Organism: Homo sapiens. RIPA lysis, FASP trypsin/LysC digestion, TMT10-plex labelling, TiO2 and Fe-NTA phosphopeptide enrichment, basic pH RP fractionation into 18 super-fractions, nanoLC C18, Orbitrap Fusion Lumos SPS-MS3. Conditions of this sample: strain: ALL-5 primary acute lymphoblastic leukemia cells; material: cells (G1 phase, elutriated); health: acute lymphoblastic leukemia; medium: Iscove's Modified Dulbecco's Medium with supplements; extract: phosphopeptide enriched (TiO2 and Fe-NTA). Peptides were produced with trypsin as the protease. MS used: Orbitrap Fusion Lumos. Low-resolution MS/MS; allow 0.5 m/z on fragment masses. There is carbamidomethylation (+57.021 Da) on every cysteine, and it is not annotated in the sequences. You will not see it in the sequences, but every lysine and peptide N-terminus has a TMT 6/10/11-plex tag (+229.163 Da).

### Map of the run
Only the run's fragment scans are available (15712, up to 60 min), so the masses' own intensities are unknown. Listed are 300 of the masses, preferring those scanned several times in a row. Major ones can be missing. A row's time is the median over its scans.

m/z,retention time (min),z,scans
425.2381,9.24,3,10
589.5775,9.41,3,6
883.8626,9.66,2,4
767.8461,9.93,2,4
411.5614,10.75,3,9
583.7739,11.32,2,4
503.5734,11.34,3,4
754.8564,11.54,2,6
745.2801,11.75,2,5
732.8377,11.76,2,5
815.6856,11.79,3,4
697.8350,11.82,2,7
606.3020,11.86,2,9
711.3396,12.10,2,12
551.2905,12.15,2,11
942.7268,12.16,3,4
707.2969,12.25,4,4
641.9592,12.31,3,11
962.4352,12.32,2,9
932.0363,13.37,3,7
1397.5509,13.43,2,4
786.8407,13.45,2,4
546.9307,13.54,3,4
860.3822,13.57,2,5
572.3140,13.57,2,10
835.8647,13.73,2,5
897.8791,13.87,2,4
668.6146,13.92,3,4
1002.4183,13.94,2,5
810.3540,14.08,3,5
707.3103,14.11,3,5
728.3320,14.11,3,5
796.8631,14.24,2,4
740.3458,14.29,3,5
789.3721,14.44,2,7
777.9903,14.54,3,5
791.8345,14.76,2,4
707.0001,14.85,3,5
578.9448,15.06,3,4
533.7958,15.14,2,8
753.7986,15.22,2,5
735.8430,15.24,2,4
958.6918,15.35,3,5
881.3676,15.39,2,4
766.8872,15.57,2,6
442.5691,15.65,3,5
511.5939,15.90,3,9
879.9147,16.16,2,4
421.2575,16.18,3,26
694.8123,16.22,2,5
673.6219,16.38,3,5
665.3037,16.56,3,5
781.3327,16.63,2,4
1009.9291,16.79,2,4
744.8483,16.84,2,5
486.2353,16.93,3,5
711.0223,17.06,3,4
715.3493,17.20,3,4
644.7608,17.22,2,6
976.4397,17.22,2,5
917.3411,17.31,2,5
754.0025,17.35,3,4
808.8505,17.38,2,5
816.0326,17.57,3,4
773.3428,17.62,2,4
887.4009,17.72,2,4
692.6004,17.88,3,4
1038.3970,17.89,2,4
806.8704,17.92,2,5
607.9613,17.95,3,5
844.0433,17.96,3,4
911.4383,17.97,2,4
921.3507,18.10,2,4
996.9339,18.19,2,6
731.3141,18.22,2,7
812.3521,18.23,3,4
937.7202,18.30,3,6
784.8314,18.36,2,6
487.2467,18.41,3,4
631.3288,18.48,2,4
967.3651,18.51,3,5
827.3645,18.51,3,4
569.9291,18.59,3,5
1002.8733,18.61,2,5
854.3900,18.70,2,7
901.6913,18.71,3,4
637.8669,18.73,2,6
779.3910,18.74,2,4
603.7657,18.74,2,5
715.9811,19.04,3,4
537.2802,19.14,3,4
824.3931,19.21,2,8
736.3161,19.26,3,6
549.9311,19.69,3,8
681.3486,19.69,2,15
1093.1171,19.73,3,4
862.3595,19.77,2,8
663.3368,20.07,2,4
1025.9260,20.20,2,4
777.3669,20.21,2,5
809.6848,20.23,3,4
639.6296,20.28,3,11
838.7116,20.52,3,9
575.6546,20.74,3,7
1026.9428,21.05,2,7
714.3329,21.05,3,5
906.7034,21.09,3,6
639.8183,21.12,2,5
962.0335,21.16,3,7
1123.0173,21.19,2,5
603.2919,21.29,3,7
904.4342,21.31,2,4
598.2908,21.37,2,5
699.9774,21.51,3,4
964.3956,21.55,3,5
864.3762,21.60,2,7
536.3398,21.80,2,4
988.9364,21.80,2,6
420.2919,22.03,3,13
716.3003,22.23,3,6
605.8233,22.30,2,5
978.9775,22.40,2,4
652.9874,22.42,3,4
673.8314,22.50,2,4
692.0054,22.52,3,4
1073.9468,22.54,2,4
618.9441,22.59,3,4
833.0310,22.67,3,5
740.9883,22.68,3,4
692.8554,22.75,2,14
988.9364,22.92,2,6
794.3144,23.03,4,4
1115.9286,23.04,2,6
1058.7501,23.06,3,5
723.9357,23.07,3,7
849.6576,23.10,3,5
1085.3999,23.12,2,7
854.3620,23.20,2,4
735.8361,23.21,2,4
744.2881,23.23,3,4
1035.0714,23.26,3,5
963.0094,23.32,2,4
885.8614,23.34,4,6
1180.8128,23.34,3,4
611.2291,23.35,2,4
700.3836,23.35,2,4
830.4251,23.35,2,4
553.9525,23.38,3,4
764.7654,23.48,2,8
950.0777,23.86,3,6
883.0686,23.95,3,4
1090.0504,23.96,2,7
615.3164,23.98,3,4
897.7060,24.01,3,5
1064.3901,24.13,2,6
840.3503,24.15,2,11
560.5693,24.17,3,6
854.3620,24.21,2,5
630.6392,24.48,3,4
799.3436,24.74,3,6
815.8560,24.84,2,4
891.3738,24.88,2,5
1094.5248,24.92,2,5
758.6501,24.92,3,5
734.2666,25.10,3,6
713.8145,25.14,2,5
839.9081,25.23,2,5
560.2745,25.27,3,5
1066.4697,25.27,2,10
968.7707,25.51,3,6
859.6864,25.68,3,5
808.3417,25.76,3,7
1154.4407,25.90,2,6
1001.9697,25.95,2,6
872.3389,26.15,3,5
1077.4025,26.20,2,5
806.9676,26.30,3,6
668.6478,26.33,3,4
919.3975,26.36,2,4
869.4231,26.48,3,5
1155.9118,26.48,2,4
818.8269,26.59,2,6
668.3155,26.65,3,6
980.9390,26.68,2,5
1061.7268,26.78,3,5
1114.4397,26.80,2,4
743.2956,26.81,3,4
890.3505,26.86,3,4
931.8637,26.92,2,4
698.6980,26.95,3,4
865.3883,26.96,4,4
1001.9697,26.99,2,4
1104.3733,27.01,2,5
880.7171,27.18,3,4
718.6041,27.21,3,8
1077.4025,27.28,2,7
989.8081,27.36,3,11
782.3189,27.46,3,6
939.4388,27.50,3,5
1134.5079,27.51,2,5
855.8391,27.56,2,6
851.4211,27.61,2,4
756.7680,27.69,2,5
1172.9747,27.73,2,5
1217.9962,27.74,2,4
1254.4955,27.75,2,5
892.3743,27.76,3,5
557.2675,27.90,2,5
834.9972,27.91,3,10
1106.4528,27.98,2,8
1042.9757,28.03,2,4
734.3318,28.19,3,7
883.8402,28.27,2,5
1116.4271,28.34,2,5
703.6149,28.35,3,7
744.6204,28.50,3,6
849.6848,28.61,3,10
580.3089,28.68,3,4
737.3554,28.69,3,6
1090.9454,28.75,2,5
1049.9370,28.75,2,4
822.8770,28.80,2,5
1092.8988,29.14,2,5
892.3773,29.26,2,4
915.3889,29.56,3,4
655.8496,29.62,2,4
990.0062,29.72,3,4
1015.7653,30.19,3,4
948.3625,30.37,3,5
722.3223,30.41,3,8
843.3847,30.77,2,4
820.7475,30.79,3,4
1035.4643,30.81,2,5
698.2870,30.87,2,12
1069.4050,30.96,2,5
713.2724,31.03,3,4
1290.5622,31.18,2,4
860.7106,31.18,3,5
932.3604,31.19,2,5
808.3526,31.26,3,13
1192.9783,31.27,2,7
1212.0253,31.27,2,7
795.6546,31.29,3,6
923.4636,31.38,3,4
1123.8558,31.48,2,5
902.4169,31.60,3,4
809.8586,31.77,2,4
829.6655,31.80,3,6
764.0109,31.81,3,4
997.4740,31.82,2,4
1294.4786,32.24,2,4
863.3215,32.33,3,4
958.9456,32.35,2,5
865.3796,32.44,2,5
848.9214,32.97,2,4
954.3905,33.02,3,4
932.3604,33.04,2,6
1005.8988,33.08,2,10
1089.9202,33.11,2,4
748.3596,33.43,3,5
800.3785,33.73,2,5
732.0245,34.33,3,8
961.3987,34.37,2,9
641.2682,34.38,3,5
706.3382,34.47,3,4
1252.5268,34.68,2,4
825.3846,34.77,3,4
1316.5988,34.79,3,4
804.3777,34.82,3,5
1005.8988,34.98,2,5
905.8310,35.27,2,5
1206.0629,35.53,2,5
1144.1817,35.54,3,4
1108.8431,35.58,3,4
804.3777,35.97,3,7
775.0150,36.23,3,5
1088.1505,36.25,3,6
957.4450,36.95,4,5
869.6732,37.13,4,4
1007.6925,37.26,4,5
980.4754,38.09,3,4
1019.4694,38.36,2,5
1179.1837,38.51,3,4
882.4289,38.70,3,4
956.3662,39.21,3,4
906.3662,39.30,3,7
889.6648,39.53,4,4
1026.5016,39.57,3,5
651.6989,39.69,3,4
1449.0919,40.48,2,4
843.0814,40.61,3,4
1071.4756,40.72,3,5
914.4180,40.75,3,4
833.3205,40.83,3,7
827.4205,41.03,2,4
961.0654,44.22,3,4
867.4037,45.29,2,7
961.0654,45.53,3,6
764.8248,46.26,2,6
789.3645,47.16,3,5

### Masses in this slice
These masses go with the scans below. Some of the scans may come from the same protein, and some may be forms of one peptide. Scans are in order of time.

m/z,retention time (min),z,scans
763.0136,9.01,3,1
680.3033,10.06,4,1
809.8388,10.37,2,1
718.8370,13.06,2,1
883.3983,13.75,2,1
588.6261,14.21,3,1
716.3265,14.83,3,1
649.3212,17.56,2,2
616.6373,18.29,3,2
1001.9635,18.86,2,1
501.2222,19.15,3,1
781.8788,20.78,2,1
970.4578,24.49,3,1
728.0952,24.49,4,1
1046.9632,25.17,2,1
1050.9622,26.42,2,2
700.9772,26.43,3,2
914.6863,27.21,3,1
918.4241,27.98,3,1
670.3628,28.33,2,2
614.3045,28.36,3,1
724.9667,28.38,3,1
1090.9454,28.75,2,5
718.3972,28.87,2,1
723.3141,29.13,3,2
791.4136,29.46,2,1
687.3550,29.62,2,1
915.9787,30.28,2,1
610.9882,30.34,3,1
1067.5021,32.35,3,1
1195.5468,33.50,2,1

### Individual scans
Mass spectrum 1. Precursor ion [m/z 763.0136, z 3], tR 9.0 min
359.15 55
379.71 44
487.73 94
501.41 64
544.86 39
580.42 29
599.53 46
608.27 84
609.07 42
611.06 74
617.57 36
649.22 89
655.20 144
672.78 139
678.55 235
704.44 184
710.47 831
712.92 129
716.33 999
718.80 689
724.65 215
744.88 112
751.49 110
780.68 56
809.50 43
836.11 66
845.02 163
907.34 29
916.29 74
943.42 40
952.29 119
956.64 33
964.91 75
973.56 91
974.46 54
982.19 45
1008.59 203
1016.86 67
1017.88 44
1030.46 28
Peak labels: 359.15 b1, 487.73 b7++ or y8-H3PO4++, 501.41 y4-H3PO4, 544.86 b8++, 580.42 b9++, 608.27 y11-H3PO4++, 712.92 y12-H2O++, 716.33 b12++, 809.50 y15-H3PO4++, 845.02 b14++, 952.29 y7-H2O, 973.56 b16++ or y8-H3PO4, 1030.46 y9-H3PO4
Match: EGRGESENAGTNQETRS[+79.9663]R (confidence 0.70); or EGRGESENAGTNQET[+79.9663]RSR (confidence 0.15); or EGRGESENAGT[+79.9663]NQETRSR (confidence 0.10)
Same sequence; the site is what is uncertain.
From: Serine/arginine-rich splicing factor 4 (SRSF4, Q08170)

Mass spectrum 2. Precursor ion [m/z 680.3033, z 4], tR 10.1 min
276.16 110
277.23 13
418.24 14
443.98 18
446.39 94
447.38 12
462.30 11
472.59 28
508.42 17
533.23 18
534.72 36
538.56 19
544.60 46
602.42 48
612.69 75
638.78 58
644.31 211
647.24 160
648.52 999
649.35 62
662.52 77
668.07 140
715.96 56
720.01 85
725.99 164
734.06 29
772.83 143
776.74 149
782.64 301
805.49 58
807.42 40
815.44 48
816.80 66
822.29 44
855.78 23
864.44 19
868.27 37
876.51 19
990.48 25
Peak labels: 276.16 y2, 446.39 b2, 447.38 b2 13C, 544.60 b13-H3PO4+++, 602.42 b4-H3PO4, 647.24 y5, 725.99 y20-H3PO4+++, 782.64 b20-H3PO4+++, 805.49 y7, 868.27 y16++, 990.48 y9
Match: SESS[+79.9663]QREGRGESENAGTNQETR (confidence 0.45); or SES[+79.9663]SQREGRGESENAGTNQETR (confidence 0.35); or S[+79.9663]ESSQREGRGESENAGTNQETR (confidence 0.15); or SESSQREGRGES[+79.9663]ENAGTNQETR (confidence 0.05)
Same sequence; the site is what is uncertain.
From: Serine/arginine-rich splicing factor 4 (SRSF4, Q08170)

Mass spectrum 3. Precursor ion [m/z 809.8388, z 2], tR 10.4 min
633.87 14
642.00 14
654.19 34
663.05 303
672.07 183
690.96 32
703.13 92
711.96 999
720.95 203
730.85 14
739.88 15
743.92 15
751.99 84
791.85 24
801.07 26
Peak labels: none made
Match: no confident match

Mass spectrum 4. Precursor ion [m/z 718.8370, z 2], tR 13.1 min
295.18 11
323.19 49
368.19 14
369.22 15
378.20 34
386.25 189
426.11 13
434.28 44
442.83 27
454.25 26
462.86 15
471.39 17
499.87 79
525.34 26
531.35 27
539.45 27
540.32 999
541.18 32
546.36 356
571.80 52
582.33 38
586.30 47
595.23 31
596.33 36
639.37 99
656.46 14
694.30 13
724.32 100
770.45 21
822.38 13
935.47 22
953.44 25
Peak labels: 442.83 b2, 499.87 b3, 546.36 b7++
Match: GRGY[+79.9663]YQGGGGR (confidence 0.40)
From: Bcl-2-associated transcription factor 1 (BCLAF1, Q9NYF8), if the peptide is right

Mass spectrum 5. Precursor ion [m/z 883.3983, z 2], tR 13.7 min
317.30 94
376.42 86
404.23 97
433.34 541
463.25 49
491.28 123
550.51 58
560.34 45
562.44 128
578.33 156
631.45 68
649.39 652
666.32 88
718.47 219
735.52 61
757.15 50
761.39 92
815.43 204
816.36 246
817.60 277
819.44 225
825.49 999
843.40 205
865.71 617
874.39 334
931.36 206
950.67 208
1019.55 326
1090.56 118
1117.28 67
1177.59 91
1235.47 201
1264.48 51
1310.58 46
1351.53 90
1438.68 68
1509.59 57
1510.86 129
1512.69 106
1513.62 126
Peak labels: 317.30 b1, 376.42 y1, 404.23 b2, 433.34 y2, 463.25 a3, 491.28 b3, 560.34 b4-H2O, 562.44 y3, 578.33 b4, 649.39 y4 or b5, 718.47 b6-H3PO4, 761.39 y5-NH3, 816.36 b6, 874.39 parent-H2O++, 931.36 b7, 950.67 y7, 1019.55 y8-H3PO4, 1090.56 y9-H3PO4, 1177.59 y10-H3PO4, 1235.47 b11-H3PO4, 1264.48 y11-H3PO4, 1351.53 y12-H3PO4
Match: SSSSAS[+79.9663]DGESEGK (confidence 0.80); or SSSS[+79.9663]ASDGESEGK (confidence 0.15)
Same sequence; the site is what is uncertain.
From: RNA polymerase II subunit A C-terminal domain phosphatase (CTDP1, Q9Y5B0)

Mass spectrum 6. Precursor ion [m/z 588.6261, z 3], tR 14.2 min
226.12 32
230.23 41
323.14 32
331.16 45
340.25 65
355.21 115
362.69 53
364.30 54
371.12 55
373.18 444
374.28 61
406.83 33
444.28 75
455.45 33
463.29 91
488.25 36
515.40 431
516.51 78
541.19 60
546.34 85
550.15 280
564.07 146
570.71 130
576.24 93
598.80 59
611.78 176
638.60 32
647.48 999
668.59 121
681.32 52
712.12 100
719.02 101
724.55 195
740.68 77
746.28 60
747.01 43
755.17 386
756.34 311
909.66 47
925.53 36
Peak labels: 331.16 b1, 373.18 y3-H3PO4, 374.28 y3-H3PO4 13C, 406.83 y7-H3PO4++, 444.28 b2, 463.29 b7++, 488.25 y4-H3PO4, 515.40 b3, 516.51 b3 13C, 611.78 y11-H3PO4++, 647.48 b10++, 668.59 y12-H3PO4++, 712.12 b11++, 740.68 b5, 746.28 b12-H3PO4++, 925.53 b7
Match: TIAPQNAPRDES[+79.9663]R (confidence 0.99)
From: Bcl-2-associated transcription factor 1 (BCLAF1, Q9NYF8)

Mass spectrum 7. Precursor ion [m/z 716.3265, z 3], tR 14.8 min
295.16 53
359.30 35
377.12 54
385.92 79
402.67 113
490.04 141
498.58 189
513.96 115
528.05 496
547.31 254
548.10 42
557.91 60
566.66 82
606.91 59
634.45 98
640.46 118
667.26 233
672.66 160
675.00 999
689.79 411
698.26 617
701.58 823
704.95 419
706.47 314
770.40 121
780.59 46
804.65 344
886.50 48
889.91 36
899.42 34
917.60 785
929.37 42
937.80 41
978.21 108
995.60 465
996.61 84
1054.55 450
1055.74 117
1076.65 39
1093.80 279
Peak labels: 359.30 y3-NH3, 385.92 y7-H3PO4++, 490.04 y8-H2O++, 498.58 y9-H3PO4++ or y8++, 528.05 b7++, 547.31 y9++, 606.91 y10-H2O++, 640.46 b9++, 672.66 y11++, 675.00 b10-H3PO4++, 701.58 y6, 780.59 b12-H3PO4++, 804.65 b5, 886.50 b13++, 917.60 b6, 978.21 b15-H2O++, 1054.55 b7, 1055.74 b7 13C, 1076.65 y9-NH3, 1093.80 y9
Match: NSCNVLHPQS[+79.9663]PNNSNR (confidence 0.99)
From: Probable helicase senataxin (SETX, Q7Z333)

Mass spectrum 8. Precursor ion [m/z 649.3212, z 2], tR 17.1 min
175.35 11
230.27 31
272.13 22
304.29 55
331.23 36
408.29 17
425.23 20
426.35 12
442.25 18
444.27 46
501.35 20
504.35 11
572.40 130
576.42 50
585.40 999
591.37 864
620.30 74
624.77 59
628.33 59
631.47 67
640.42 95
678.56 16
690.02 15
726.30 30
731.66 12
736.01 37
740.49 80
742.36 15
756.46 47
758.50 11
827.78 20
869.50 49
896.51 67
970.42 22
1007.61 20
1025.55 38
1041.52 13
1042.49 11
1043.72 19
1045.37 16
Peak labels: 304.29 y2, 331.23 b1, 444.27 b2, 501.35 b3, 572.40 b4, 628.33 y6-H3PO4, 640.42 parent-H2O++, 726.30 y6, 740.49 b6, 756.46 y8-H3PO4, 869.50 y9-H3PO4, 896.51 b8-H3PO4, 1025.55 b9-H3PO4
Match: TLGAPASS[+79.9663]ER (confidence 0.85); or TLGAPAS[+79.9663]SER (confidence 0.10)
Same sequence; the site is what is uncertain.
From: RNA polymerase II subunit A C-terminal domain phosphatase (CTDP1, Q9Y5B0)

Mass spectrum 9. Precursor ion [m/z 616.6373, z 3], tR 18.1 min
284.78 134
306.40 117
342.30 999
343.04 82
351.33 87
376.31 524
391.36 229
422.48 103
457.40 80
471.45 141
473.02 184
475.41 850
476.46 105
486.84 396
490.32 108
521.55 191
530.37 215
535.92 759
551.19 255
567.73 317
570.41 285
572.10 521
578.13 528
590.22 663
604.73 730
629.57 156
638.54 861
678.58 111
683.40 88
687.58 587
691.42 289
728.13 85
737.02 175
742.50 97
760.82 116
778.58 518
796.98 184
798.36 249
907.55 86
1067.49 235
Peak labels: 284.78 b3-H3PO4++, 342.30 b4-H3PO4++, 376.31 y1, 391.36 b4++, 422.48 b5-H3PO4++, 457.40 y2-H2O, 471.45 b5++ or a2, 475.41 y2, 476.46 y2 13C, 486.84 b6-H3PO4++, 530.37 b7-H3PO4++, 535.92 b6++, 570.41 b7-H2O++, 590.22 y3, 638.54 b9-H3PO4++, 683.40 b4-H3PO4, 687.58 b9++, 691.42 y4, 737.02 b10++, 778.58 y5, 907.55 y6, 1067.49 y7
Match: RLS[+79.9663]DCESTDVK (confidence 0.99)
From: Probable helicase senataxin (SETX, Q7Z333)

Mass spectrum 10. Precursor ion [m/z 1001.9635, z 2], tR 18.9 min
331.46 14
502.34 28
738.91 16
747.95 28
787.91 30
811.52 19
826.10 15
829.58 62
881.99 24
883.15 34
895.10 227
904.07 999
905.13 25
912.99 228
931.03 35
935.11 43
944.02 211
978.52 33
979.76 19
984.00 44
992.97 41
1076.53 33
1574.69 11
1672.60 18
Peak labels: 502.34 y4, 787.91 y14-H3PO4++, 811.52 y7-H2O, 829.58 y7, 978.52 y8-H2O, 992.97 parent-H2O++, 1076.53 b8-H3PO4, 1574.69 y14-H3PO4
Match: TPGS[+79.9663]RQAS[+79.9663]PTEVVER (confidence 0.80); or TPGSRQAS[+79.9663]PT[+79.9663]EVVER (confidence 0.05)
Same sequence; the site is what is uncertain.
From: Pumilio homolog 2 (PUM2, Q8TB72)

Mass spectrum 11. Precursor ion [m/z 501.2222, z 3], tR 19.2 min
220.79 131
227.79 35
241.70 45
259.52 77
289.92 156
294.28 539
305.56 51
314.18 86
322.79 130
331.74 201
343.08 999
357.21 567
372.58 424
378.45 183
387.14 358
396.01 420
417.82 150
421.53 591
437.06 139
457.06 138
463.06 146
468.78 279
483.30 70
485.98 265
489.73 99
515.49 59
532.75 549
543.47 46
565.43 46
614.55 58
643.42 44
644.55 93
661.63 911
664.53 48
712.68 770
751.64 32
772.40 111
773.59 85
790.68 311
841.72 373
Peak labels: 372.58 b5-H3PO4++, 396.01 y6++, 421.53 b5++, 437.06 b6-H3PO4++, 485.98 b6++, 515.49 y4-NH3, 543.47 b7++, 565.43 b3, 614.55 b4-H3PO4, 644.55 y5-NH3, 661.63 y5, 664.53 b9++, 712.68 b4, 790.68 y6, 841.72 b5
Match: AS[+79.9663]PFEEDQNR (confidence 0.90)
From: Pumilio homolog 2 (PUM2, Q8TB72)

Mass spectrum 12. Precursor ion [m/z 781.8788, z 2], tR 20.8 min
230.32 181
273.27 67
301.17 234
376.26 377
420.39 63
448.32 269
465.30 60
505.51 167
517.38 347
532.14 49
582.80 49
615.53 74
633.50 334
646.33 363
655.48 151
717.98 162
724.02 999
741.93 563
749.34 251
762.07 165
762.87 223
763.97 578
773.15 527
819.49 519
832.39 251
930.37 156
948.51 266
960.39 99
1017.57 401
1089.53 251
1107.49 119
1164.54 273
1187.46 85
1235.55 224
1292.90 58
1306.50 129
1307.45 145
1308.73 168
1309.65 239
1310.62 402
Peak labels: 273.27 a1, 301.17 b1, 376.26 y1, 420.39 a2, 448.32 b2, 505.51 y2, 517.38 b3-H3PO4, 582.80 y8-H3PO4++, 633.50 y3, 646.33 b4-H3PO4, 773.15 parent-H2O++, 819.49 y5, 832.39 b6-H3PO4, 930.37 b6, 948.51 y6, 960.39 b7-H3PO4, 1017.57 y7-H3PO4, 1089.53 b8-H3PO4, 1164.54 y8-H3PO4, 1187.46 b8
Match: AFS[+79.9663]EGEQEK (confidence 0.99)
From: Probable helicase senataxin (SETX, Q7Z333)

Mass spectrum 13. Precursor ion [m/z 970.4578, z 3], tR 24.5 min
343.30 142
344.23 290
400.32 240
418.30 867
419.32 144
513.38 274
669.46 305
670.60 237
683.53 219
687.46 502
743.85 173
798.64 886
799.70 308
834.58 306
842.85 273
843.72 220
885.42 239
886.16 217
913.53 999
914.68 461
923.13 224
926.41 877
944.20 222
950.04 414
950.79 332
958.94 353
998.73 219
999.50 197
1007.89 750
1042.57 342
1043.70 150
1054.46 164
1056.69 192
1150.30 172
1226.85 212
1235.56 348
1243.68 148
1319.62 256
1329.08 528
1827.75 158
Peak labels: 343.30 b1, 344.23 y6++, 400.32 b2, 418.30 y3, 419.32 y3 13C, 513.38 b3, 683.53 b5, 687.46 y6, 743.85 b12++, 798.64 b6 or b13-H2O++, 842.85 b14++, 885.42 y17-H3PO4++, 913.53 b7, 914.68 b7 13C, 950.04 y18-H3PO4++, 998.73 y18++, 1042.57 b8, 1043.70 b8 13C, 1056.69 y19++, 1150.30 y22-H3PO4++, 1235.56 y24-H3PO4++, 1243.68 b10, 1319.62 b24-H3PO4++
Match: LGLGLDDESNNQQAAATQS[+79.9663]PGDSRR (confidence 0.85)
From: Histone acetyltransferase p300 (EP300, Q09472)

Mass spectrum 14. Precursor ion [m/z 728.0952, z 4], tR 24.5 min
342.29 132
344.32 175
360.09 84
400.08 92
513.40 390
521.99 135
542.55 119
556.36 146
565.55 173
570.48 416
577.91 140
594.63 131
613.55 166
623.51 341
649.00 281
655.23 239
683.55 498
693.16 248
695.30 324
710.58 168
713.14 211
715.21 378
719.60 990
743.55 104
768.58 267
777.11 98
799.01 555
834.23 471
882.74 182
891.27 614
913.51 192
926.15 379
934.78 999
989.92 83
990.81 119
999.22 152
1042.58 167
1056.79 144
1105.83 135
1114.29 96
The same neutral mass as scan 13, in a different charge state and at about the same time. The peaks in common include scan 13's b3, b5, b7, b8, b12++, y6++, y18++ and y19++.
Peak labels: 344.32 y6++, 513.40 b3, 521.99 b8++, 570.48 b4, 577.91 y10++, 594.63 y16+++, 623.51 y17+++, 649.00 y12++, 683.55 b5, 713.14 y13++, 743.55 b12++, 777.11 y14++, 834.23 y15++ or b14-H2O++, 891.27 y16++, 913.51 b7, 934.78 y17++, 989.92 y18-H2O++, 999.22 y18++, 1042.58 b8, 1056.79 y19++, 1114.29 y20++
Match: LGLGLDDESNNQQAAATQS[+79.9663]PGDSRR (confidence 0.85); or LGLGLDDESNNQQAAAT[+79.9663]QSPGDSRR (confidence 0.05)
Same sequence; the site is what is uncertain.
From: Histone acetyltransferase p300 (EP300, Q09472)

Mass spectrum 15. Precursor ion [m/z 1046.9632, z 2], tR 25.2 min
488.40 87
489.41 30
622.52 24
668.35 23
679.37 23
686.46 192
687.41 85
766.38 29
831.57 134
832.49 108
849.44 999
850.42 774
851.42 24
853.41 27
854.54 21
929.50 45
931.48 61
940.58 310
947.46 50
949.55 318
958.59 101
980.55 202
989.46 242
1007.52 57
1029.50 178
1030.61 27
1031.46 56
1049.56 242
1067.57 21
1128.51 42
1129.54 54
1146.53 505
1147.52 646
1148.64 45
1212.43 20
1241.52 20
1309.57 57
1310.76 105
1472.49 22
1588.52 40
Peak labels: 488.40 y4, 489.41 y4 13C, 622.52 b4, 668.35 y6-H2O, 679.37 b5, 686.46 y6, 687.41 y6 13C, 766.38 b6, 849.44 b7-H3PO4, 853.41 y7, 854.54 y8-H3PO4, 929.50 b7-H2O, 947.46 b7, 1031.46 y9-H2O, 1049.56 y9, 1128.51 y10-H2O, 1129.54 y10-NH3, 1146.53 y10
Match: FGSTGST[+79.9663]PPVS[+79.9663]PTPSER (confidence 0.85); or FGSTGS[+79.9663]TPPVS[+79.9663]PTPSER (confidence 0.10)
Same sequence; the site is what is uncertain.
From: Myocardin-related transcription factor A (MRTFA, Q969V6)

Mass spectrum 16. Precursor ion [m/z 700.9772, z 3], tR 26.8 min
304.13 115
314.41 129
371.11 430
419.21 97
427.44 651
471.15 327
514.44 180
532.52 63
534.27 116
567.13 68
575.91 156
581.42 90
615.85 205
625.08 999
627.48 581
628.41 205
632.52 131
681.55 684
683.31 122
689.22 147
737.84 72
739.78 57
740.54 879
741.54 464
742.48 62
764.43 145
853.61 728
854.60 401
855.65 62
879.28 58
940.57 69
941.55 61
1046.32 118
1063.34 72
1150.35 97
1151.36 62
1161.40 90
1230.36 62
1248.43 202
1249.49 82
Peak labels: 304.13 y2, 314.41 b4++, 419.21 y3, 427.44 b6++, 514.44 b3, 532.52 y9-H3PO4++, 534.27 y4, 575.91 y10-H3PO4++, 581.42 y9++, 615.85 y10-H2O++, 625.08 y10++, 627.48 b4, 628.41 b4 13C, 632.52 y11-H3PO4++, 681.55 y11++, 737.84 y12++, 740.54 b5, 741.54 b5 13C, 764.43 y6, 853.61 b6, 854.60 b6 13C, 879.28 y7, 940.57 b7, 1046.32 y8, 1063.34 y9-H3PO4, 1150.35 y10-H3PO4, 1151.36 y10-H3PO4 13C, 1161.40 y9, 1230.36 y10-H2O, 1248.43 y10, 1249.49 y10 13C
Match: GQVIIISDS[+79.9663]DDDDDER (confidence 0.99)
From: Probable helicase senataxin (SETX, Q7Z333)

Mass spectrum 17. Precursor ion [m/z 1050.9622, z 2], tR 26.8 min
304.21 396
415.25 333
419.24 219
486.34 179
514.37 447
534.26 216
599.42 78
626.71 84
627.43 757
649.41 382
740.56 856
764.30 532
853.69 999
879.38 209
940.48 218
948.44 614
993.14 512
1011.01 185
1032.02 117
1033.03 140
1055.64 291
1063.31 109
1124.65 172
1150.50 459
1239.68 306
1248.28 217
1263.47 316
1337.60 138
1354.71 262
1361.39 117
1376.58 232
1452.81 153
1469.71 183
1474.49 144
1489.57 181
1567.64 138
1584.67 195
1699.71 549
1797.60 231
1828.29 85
Same neutral mass as scan 16, at another charge and at about the same time. Recurring here: that scan's b6, b7, y2, y3, y4, y6, y7 and y10.
Peak labels: 304.21 y2, 415.25 b2, 419.24 y3, 486.34 a3, 514.37 b3, 534.26 y4, 599.42 a4, 627.43 b4, 649.41 y5, 740.56 b5, 764.30 y6, 853.69 b6, 879.38 y7, 940.48 b7, 948.44 y8-H3PO4, 1055.64 b8, 1063.31 y9-H3PO4, 1124.65 b9-H3PO4, 1150.50 y10-H3PO4, 1239.68 b10-H3PO4, 1248.28 y10, 1263.47 y11-H3PO4, 1337.60 b10, 1354.71 b11-H3PO4, 1361.39 y11, 1376.58 y12-H3PO4, 1452.81 b11, 1469.71 b12-H3PO4, 1474.49 y12, 1489.57 y13-H3PO4, 1567.64 b12, 1584.67 b13-H3PO4, 1699.71 b14-H3PO4
Match: GQVIIISDS[+79.9663]DDDDDER (confidence 0.99)
From: Probable helicase senataxin (SETX, Q7Z333)

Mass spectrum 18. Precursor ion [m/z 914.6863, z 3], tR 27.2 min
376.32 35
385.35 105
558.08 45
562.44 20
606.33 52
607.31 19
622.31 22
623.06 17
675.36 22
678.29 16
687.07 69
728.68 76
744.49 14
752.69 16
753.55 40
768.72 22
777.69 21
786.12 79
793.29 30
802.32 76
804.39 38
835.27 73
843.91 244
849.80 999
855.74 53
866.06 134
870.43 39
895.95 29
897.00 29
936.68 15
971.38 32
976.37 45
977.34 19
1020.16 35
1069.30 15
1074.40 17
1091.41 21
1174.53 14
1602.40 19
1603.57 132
Peak labels: 385.35 y5++, 558.08 y8++, 622.31 y9++, 675.36 b4-H3PO4, 687.07 y10++, 728.68 y11-H3PO4++, 777.69 y11++, 786.12 y12-H3PO4++, 804.39 b5-H3PO4, 835.27 y12++, 1074.40 b7, 1091.41 b8-H3PO4
Match: FNDS[+79.9663]EGDDT[+79.9663]EETEDYRQFR (confidence 0.95)
From: Bcl-2-associated transcription factor 1 (BCLAF1, Q9NYF8)

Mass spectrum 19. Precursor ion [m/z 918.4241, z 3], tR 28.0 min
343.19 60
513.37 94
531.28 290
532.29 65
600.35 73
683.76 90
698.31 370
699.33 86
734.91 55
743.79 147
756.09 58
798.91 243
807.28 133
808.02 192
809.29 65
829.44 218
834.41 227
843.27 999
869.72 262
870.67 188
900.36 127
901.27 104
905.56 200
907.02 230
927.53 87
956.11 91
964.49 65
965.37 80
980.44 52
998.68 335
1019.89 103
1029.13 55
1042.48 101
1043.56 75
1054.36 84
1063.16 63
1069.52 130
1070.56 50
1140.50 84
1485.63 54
Compared with scan 13, this peptide measures about 156.10 Da lighter. Recurring here: that scan's b1, b3, b5, b12++ and b14++. Moved by the same mass: that scan's y6 to 531.28 (y5 here).
Peak labels: 343.19 b1, 513.37 b3, 531.28 y5, 532.29 y5 13C, 600.35 y6-H3PO4, 683.76 b5, 698.31 y6, 699.33 y6 13C, 743.79 b12++, 756.09 y14++, 807.28 b13++ or y16-H3PO4++, 809.29 y7-NH3, 829.44 y8-H3PO4, 843.27 b14++, 869.72 b15-H2O++, 900.36 y9-H3PO4, 927.53 y8, 964.49 b17++, 980.44 y9-H2O, 998.68 y9, 1019.89 b18-H2O++, 1042.48 y11-H3PO4 or b8, 1063.16 b19-H3PO4++, 1069.52 y10, 1070.56 y10 13C, 1140.50 y11, 1485.63 b12
Match: LGLGLDDESNNQQAAATQS[+79.9663]PGDSR (confidence 0.98)
From: Histone acetyltransferase p300 (EP300, Q09472)

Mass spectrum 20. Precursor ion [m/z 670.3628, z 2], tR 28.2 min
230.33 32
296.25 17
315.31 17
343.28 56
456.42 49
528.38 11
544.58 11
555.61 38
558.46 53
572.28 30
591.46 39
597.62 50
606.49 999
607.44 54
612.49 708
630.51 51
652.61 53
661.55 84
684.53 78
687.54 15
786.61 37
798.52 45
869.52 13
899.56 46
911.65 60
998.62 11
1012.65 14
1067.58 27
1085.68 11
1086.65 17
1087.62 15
Peak labels: 315.31 a1, 343.28 b1, 456.42 b2, 555.61 b3, 558.46 y5-H3PO4, 661.55 parent-H2O++, 684.53 b4, 687.54 y6-H3PO4, 786.61 y7-H3PO4, 798.52 b5, 899.56 y8-H3PO4, 911.65 b6, 1067.58 b8-H3PO4
Match: LIVENLSS[+79.9663]R (confidence 0.90); or LIVENLS[+79.9663]SR (confidence 0.10)
Same sequence; the site is what is uncertain.
From: Serine/arginine-rich splicing factor 4 (SRSF4, Q08170) (or a close relative)

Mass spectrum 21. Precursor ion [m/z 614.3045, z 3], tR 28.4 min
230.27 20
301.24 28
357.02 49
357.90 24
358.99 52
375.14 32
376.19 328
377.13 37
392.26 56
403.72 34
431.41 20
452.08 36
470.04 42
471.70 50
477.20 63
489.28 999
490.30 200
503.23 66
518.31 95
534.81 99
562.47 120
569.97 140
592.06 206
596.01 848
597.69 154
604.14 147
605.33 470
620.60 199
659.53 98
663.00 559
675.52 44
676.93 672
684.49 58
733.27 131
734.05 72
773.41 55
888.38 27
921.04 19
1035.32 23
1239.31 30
Peak labels: 301.24 b1, 376.19 y1, 377.13 y1 13C, 403.72 y5++, 477.20 y6++, 489.28 y2, 490.30 y2 13C, 518.31 b7++, 534.81 y7++, 569.97 y8++, 592.06 b8++, 604.14 b4-H3PO4, 620.60 b9++, 659.53 y4, 675.52 b5-H3PO4, 676.93 b10++, 733.27 b11++, 773.41 b5, 888.38 b6, 1035.32 b7, 1239.31 b9
Match: AS[+79.9663]SFADM[+15.9949]M[+15.9949]GILK (confidence 0.50); or ASS[+79.9663]FADM[+15.9949]M[+15.9949]GILK (confidence 0.45)
Same sequence; the site is what is uncertain.
From: Mitochondrial fission regulator 1-like (MTFR1L, Q9H019)

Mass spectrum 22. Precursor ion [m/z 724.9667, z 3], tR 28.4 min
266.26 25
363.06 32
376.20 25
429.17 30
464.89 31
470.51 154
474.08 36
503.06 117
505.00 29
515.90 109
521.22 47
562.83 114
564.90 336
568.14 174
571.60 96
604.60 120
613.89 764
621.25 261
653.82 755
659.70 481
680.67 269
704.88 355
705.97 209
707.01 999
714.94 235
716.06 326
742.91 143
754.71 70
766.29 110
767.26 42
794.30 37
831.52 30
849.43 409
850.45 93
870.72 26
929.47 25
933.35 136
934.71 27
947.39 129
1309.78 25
Peak labels: 521.22 b3, 564.90 y10-H3PO4++ or y9++, 568.14 y4, 571.60 b9++ or b10-H3PO4++, 613.89 y10++, 621.25 b10++, 754.71 b13-H3PO4++, 766.29 y6, 767.26 y6 13C, 794.30 b13-H2O++, 849.43 b7-H3PO4, 850.45 b7-H3PO4 13C, 870.72 y15++, 929.47 b7-H2O, 933.35 y7, 947.39 b7, 1309.78 b11-H3PO4
Match: FGST[+79.9663]GSTPPVS[+79.9663]PTPS[+79.9663]ER (confidence 0.30); or FGS[+79.9663]TGSTPPVS[+79.9663]PTPS[+79.9663]ER (confidence 0.15); or FGST[+79.9663]GSTPPVS[+79.9663]PT[+79.9663]PSER (confidence 0.15); or FGSTGS[+79.9663]TPPVS[+79.9663]PTPS[+79.9663]ER (confidence 0.10)
Same sequence; the site is what is uncertain.
From: Myocardin-related transcription factor A (MRTFA, Q969V6), if the peptide is right

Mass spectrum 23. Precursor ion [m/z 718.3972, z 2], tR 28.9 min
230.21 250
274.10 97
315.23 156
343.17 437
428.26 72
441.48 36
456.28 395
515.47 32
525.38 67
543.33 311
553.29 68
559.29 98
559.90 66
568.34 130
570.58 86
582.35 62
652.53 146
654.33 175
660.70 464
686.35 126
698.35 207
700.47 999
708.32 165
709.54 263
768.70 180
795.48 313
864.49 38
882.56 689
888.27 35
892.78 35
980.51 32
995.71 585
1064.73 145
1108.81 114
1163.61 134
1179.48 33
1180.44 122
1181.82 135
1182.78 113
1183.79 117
Peak labels: 274.10 y2, 315.23 a1, 343.17 b1 or y3-H3PO4, 428.26 a2, 456.28 b2 or y4-H3PO4, 515.47 a3, 525.38 b3-H2O, 543.33 b3, 570.58 y5-H3PO4, 698.35 y6-H3PO4, 709.54 parent-H2O++, 768.70 b5, 795.48 y7-H3PO4, 864.49 b6-H2O, 882.56 b6 or y8-H3PO4, 980.51 y8, 995.71 b7 or y9-H3PO4, 1064.73 b8-H3PO4, 1163.61 b9-H3PO4
Match: LISPQNLS[+79.9663]VR (confidence 0.99)
From: Probable helicase senataxin (SETX, Q7Z333)

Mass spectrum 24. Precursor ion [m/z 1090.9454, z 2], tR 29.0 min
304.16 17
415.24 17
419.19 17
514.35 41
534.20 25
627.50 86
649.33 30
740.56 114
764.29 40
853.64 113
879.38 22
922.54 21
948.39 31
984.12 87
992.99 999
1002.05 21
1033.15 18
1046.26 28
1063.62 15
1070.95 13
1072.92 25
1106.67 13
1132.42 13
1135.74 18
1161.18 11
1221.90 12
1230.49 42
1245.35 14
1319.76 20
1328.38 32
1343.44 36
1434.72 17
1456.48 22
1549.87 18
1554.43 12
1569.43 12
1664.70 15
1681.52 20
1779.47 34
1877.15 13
Compared with scan 17, the neutral mass is about 79.97 Da heavier. Shared peaks include scan 17's b3, b4, b5, b6, y4, y5, y6 and y7. Shifted by that mass: scan 17's b8 to 1135.74, y10 to 1328.38.
Peak labels: 514.35 b3, 534.20 y4, 627.50 b4, 649.33 y5, 740.56 b5, 764.29 y6, 853.64 b6, 879.38 y7, 922.54 b7-H3PO4, 948.39 y8-H3PO4, 1046.26 y8, 1135.74 b8, 1230.49 y10-H3PO4, 1319.76 b10-H3PO4, 1328.38 y10, 1343.44 y11-H3PO4, 1434.72 b11-H3PO4, 1456.48 y12-H3PO4, 1549.87 b12-H3PO4, 1664.70 b13-H3PO4
Match: GQVIIIS[+79.9663]DS[+79.9663]DDDDDER (confidence 0.99)
From: Probable helicase senataxin (SETX, Q7Z333)

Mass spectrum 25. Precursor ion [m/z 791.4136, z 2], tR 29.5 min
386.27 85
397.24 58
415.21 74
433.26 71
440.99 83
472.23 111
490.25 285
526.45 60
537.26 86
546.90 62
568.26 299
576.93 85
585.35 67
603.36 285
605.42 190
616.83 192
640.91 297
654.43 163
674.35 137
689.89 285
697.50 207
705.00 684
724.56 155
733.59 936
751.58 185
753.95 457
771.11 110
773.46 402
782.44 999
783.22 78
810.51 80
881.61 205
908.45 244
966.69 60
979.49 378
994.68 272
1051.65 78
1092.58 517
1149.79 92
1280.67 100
Peak labels: 386.27 b1, 415.21 y5-H2O, 433.26 y5, 472.23 y6-H2O, 490.25 y6, 526.45 b8-H3PO4++, 546.90 b7++, 568.26 b3-H3PO4, 576.93 b9-H3PO4++, 585.35 y7-H2O, 603.36 y7, 605.42 b10-H3PO4++, 640.91 b11-H3PO4++, 654.43 b10++, 674.35 y8, 689.89 b11++, 697.50 b4-H3PO4, 705.00 b12-H3PO4++, 753.95 b12++, 782.44 parent-H2O++, 810.51 b5-H3PO4, 881.61 b6-H3PO4, 908.45 b5, 979.49 b6, 994.68 b7-H3PO4, 1051.65 b8-H3PO4, 1092.58 b7, 1280.67 b11-H3PO4
Match: RLS[+79.9663]ELALGTGAQG (confidence 0.99)
From: [F-actin]-monooxygenase MICAL1 (MICAL1, Q8TDZ2)

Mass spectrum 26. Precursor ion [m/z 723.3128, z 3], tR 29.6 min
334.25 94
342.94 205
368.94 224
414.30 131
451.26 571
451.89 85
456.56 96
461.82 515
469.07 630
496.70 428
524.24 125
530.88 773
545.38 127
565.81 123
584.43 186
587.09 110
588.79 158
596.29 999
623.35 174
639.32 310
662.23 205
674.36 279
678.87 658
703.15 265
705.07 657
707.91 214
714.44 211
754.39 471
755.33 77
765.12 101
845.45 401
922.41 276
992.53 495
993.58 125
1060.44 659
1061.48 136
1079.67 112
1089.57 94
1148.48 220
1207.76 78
Peak labels: 461.82 y8++, 524.24 y4, 545.38 y9++, 584.43 b3, 588.79 y10++, 623.35 b9-H3PO4++, 639.32 y5, 662.23 y11++, 707.91 b10++, 754.39 y6, 755.33 y6 13C, 845.45 b5, 922.41 y8, 992.53 b6, 993.58 b6 13C, 1079.67 b7
Match: LLQTCFSS[+79.9663]PADDSM[+15.9949]DR (confidence 0.95)
From: Hsp70-binding protein 1 (HSPBP1, Q9NZL4)

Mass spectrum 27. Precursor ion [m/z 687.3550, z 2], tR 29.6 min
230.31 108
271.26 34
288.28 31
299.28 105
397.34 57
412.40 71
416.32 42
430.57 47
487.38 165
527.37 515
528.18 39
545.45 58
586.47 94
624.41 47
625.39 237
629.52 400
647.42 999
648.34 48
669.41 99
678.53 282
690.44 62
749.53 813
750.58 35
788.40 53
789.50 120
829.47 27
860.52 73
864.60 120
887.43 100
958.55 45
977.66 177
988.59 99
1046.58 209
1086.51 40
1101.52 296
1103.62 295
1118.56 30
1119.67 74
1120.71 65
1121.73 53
Peak labels: 271.26 y2-NH3, 288.28 y2, 397.34 b1, 412.40 b2-H3PO4, 416.32 y3, 487.38 y4, 527.37 b3-H3PO4, 528.18 b3-H3PO4 13C, 586.47 y5, 625.39 b3, 678.53 parent-H2O++, 690.44 b4-H3PO4, 749.53 y6, 750.58 y6 13C, 788.40 b4, 789.50 b5-H3PO4, 860.52 b6-H3PO4, 864.60 y7, 887.43 b5, 958.55 b6, 977.66 y8, 988.59 b7-H3PO4, 1086.51 b7
Match: S[+79.9663]LDYVAQLR (confidence 0.99)
From: Probable helicase senataxin (SETX, Q7Z333)

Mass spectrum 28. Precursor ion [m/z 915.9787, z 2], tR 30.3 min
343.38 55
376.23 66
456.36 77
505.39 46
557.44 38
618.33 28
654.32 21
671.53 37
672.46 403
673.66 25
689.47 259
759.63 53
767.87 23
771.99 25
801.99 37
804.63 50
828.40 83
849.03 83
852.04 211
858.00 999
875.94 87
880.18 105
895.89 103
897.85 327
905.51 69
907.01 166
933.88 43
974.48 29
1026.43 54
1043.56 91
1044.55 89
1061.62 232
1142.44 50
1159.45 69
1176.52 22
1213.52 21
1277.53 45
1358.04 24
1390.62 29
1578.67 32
Peak labels: 343.38 b1, 376.23 y1, 456.36 b2, 505.39 y2, 557.44 b3, 618.33 y3, 654.32 b4-H2O, 671.53 y4-H2O, 672.46 b4, 689.47 y4, 759.63 b5, 804.63 y5, 828.40 b6-H3PO4, 905.51 y6, 907.01 parent-H2O++, 974.48 y7-H3PO4, 1061.62 y8-H3PO4, 1159.45 y8, 1176.52 y9-H3PO4, 1213.52 b9, 1277.53 y10-H3PO4, 1390.62 y11-H3PO4
Match: LLTDSS[+79.9663]TDALEK (confidence 0.95)
From: Probable helicase senataxin (SETX, Q7Z333)

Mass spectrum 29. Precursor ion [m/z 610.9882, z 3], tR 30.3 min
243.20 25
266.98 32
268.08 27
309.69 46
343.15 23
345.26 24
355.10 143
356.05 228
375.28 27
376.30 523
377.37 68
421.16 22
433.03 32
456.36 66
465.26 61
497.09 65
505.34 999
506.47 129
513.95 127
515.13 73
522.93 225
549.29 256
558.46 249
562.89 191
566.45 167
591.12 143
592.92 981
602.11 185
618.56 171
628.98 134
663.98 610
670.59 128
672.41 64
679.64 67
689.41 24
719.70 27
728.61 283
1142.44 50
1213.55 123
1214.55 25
The same neutral mass as scan 28, at another charge and at about the same time. A modification may sit on another residue here, which would move the fragments between the two sites. Recurring here: that scan's b1, b2, b9, y1, y2, y3 and y4.
Peak labels: 309.69 y3++, 343.15 b1, 345.26 y4++, 376.30 y1, 377.37 y1 13C, 456.36 b2, 465.26 b7-H3PO4++, 497.09 y7++, 505.34 y2, 506.47 y2 13C, 522.93 b8-H3PO4++, 558.46 b9-H3PO4++, 562.89 b8-H2O++, 618.56 y3, 628.98 y9-H2O++, 663.98 b10++, 689.41 y4, 728.61 b11++, 1142.44 b8, 1213.55 b9, 1214.55 b9 13C
Match: LLTDS[+79.9663]STDALEK (confidence 0.50); or LLTDSS[+79.9663]TDALEK (confidence 0.40)
Same sequence; the site is what is uncertain.
From: Probable helicase senataxin (SETX, Q7Z333)

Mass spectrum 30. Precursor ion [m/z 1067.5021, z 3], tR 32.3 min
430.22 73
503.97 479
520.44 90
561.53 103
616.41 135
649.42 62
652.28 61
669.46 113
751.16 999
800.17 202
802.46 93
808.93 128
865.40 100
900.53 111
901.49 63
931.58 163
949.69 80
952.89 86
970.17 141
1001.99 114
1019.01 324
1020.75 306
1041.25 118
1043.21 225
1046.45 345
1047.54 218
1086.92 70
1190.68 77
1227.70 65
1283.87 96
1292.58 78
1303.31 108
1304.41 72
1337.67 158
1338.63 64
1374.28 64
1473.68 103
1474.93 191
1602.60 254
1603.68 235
Peak labels: 430.22 b2, 503.97 y5++, 520.44 y3, 561.53 y6++, 616.41 b4, 649.42 y4, 652.28 b9++, 669.46 y8-H3PO4++, 751.16 y9-H3PO4++, 800.17 y9++, 802.46 b5, 865.40 y11-H3PO4++, 900.53 y12-H3PO4++, 931.58 b6, 949.69 y12++, 1046.45 b7, 1047.54 b7 13C, 1086.92 y15-H3PO4++, 1190.68 y7-H3PO4, 1227.70 b17-H3PO4++, 1292.58 b18-H3PO4++, 1303.31 b9, 1304.41 b9 13C, 1337.67 y8-H3PO4, 1338.63 y8-H3PO4 13C, 1602.60 b12, 1603.68 b12 13C
Match: AEGEWEDQEALDYFS[+79.9663]DKESGK (confidence 0.98)
From: Bcl-2-associated transcription factor 1 (BCLAF1, Q9NYF8)

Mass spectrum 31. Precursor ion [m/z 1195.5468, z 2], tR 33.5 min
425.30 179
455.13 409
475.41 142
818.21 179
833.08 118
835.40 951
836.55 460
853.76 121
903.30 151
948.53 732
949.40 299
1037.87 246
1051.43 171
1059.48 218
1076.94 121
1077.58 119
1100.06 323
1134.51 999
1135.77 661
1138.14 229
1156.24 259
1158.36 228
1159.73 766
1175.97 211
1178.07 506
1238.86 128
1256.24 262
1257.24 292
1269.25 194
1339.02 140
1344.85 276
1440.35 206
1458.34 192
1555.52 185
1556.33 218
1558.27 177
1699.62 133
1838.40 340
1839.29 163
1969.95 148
Peak labels: 455.13 y4-H3PO4, 475.41 b3, 835.40 b7, 836.55 b7 13C, 948.53 b8, 949.40 b8 13C, 1037.87 y19++, 1134.51 b9, 1158.36 y11-H3PO4, 1159.73 y10, 1256.24 y11, 1344.85 y12-H3PO4, 1555.52 y13, 1556.33 y13 13C, 1969.95 y18-NH3
Match: SSATSGDIWPGLSAYDNS[+79.9663]PR (confidence 0.70); or SSATSGDIWPGLS[+79.9663]AYDNSPR (confidence 0.15)
Same sequence; the site is what is uncertain.
From: Bcl-2-associated transcription factor 1 (BCLAF1, Q9NYF8)

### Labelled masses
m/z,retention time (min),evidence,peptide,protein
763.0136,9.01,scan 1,EGRGESENAGTNQETRS[+79.9663]R (site uncertain),SRSF4
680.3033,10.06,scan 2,SESS[+79.9663]QREGRGESENAGTNQETR (site uncertain),SRSF4
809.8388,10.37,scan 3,no label,-
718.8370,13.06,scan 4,GRGY[+79.9663]YQGGGGR (only a guess),"BCLAF1, if the peptide is right"
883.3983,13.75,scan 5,SSSSAS[+79.9663]DGESEGK (site uncertain),CTDP1
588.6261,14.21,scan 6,TIAPQNAPRDES[+79.9663]R,BCLAF1
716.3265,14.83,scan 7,NSCNVLHPQS[+79.9663]PNNSNR,SETX
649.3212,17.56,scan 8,TLGAPASS[+79.9663]ER (site uncertain),CTDP1
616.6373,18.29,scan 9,RLS[+79.9663]DCESTDVK,SETX
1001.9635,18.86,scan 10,TPGS[+79.9663]RQAS[+79.9663]PTEVVER (site uncertain),PUM2
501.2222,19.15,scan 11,AS[+79.9663]PFEEDQNR,PUM2
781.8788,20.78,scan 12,AFS[+79.9663]EGEQEK,SETX
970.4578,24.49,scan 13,LGLGLDDESNNQQAAATQS[+79.9663]PGDSRR,EP300
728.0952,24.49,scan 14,LGLGLDDESNNQQAAATQS[+79.9663]PGDSRR (site uncertain),EP300
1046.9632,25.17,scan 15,FGSTGST[+79.9663]PPVS[+79.9663]PTPSER (site uncertain),MRTFA
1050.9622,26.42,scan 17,GQVIIISDS[+79.9663]DDDDDER,SETX
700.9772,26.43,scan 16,GQVIIISDS[+79.9663]DDDDDER,SETX
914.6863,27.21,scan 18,FNDS[+79.9663]EGDDT[+79.9663]EETEDYRQFR,BCLAF1
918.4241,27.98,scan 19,LGLGLDDESNNQQAAATQS[+79.9663]PGDSR,EP300
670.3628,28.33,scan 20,LIVENLSS[+79.9663]R (site uncertain),SRSF4 (or a close relative)
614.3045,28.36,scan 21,AS[+79.9663]SFADM[+15.9949]M[+15.9949]GILK (site uncertain),MTFR1L
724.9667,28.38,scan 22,FGST[+79.9663]GSTPPVS[+79.9663]PTPS[+79.9663]ER (only a guess),"MRTFA, if the peptide is right"
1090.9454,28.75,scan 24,GQVIIIS[+79.9663]DS[+79.9663]DDDDDER,SETX
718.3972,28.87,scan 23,LISPQNLS[+79.9663]VR,SETX
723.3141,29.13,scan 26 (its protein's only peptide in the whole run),LLQTCFSS[+79.9663]PADDSM[+15.9949]DR,HSPBP1 (rests on one peptide)
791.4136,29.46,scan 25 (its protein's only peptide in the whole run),RLS[+79.9663]ELALGTGAQG,MICAL1 (rests on one peptide)
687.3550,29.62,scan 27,S[+79.9663]LDYVAQLR,SETX
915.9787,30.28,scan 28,LLTDSS[+79.9663]TDALEK,SETX
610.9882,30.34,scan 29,LLTDS[+79.9663]STDALEK (site uncertain),SETX
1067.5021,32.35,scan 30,AEGEWEDQEALDYFS[+79.9663]DKESGK,BCLAF1
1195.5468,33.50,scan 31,SSATSGDIWPGLSAYDNS[+79.9663]PR (site uncertain),BCLAF1

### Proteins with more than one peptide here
- Scans 1, 2 and 20: 3 peptides of Serine/arginine-rich splicing factor 4 (SRSF4, Q08170). These scans cover residues 106-114 and 420-443 of its 494 residues. 1 of the peptides could also come from a close relative.
- Scans 5 and 8: 2 peptides of RNA polymerase II subunit A C-terminal domain phosphatase (CTDP1, Q9Y5B0). These scans cover residues 469-481 and 898-907 of its 961 residues.
- Scans 6, 18, 30 and 31: 4 peptides of Bcl-2-associated transcription factor 1 (BCLAF1, Q9NYF8). These scans cover residues 205-224, 304-316, 371-391 and 394-412 of its 920 residues. Scan 4 may belong here too.
- Scans 7, 9, 12, 16, 17, 23, 24, 27, 28 and 29: 7 peptides of Probable helicase senataxin (SETX, Q7Z333). These scans cover residues 746-757, 1011-1026, 1303-1311, 1328-1337, 1364-1374, 1654-1669 and 2637-2645 of its 2677 residues.
- Scans 10 and 11: 2 peptides of Pumilio homolog 2 (PUM2, Q8TB72). These scans cover residues 135-144 and 175-189 of its 1066 residues.
- Scans 13, 14 and 19: 2 peptides of Histone acetyltransferase p300 (EP300, Q09472). These scans cover residues 1708-1732 of its 2414 residues.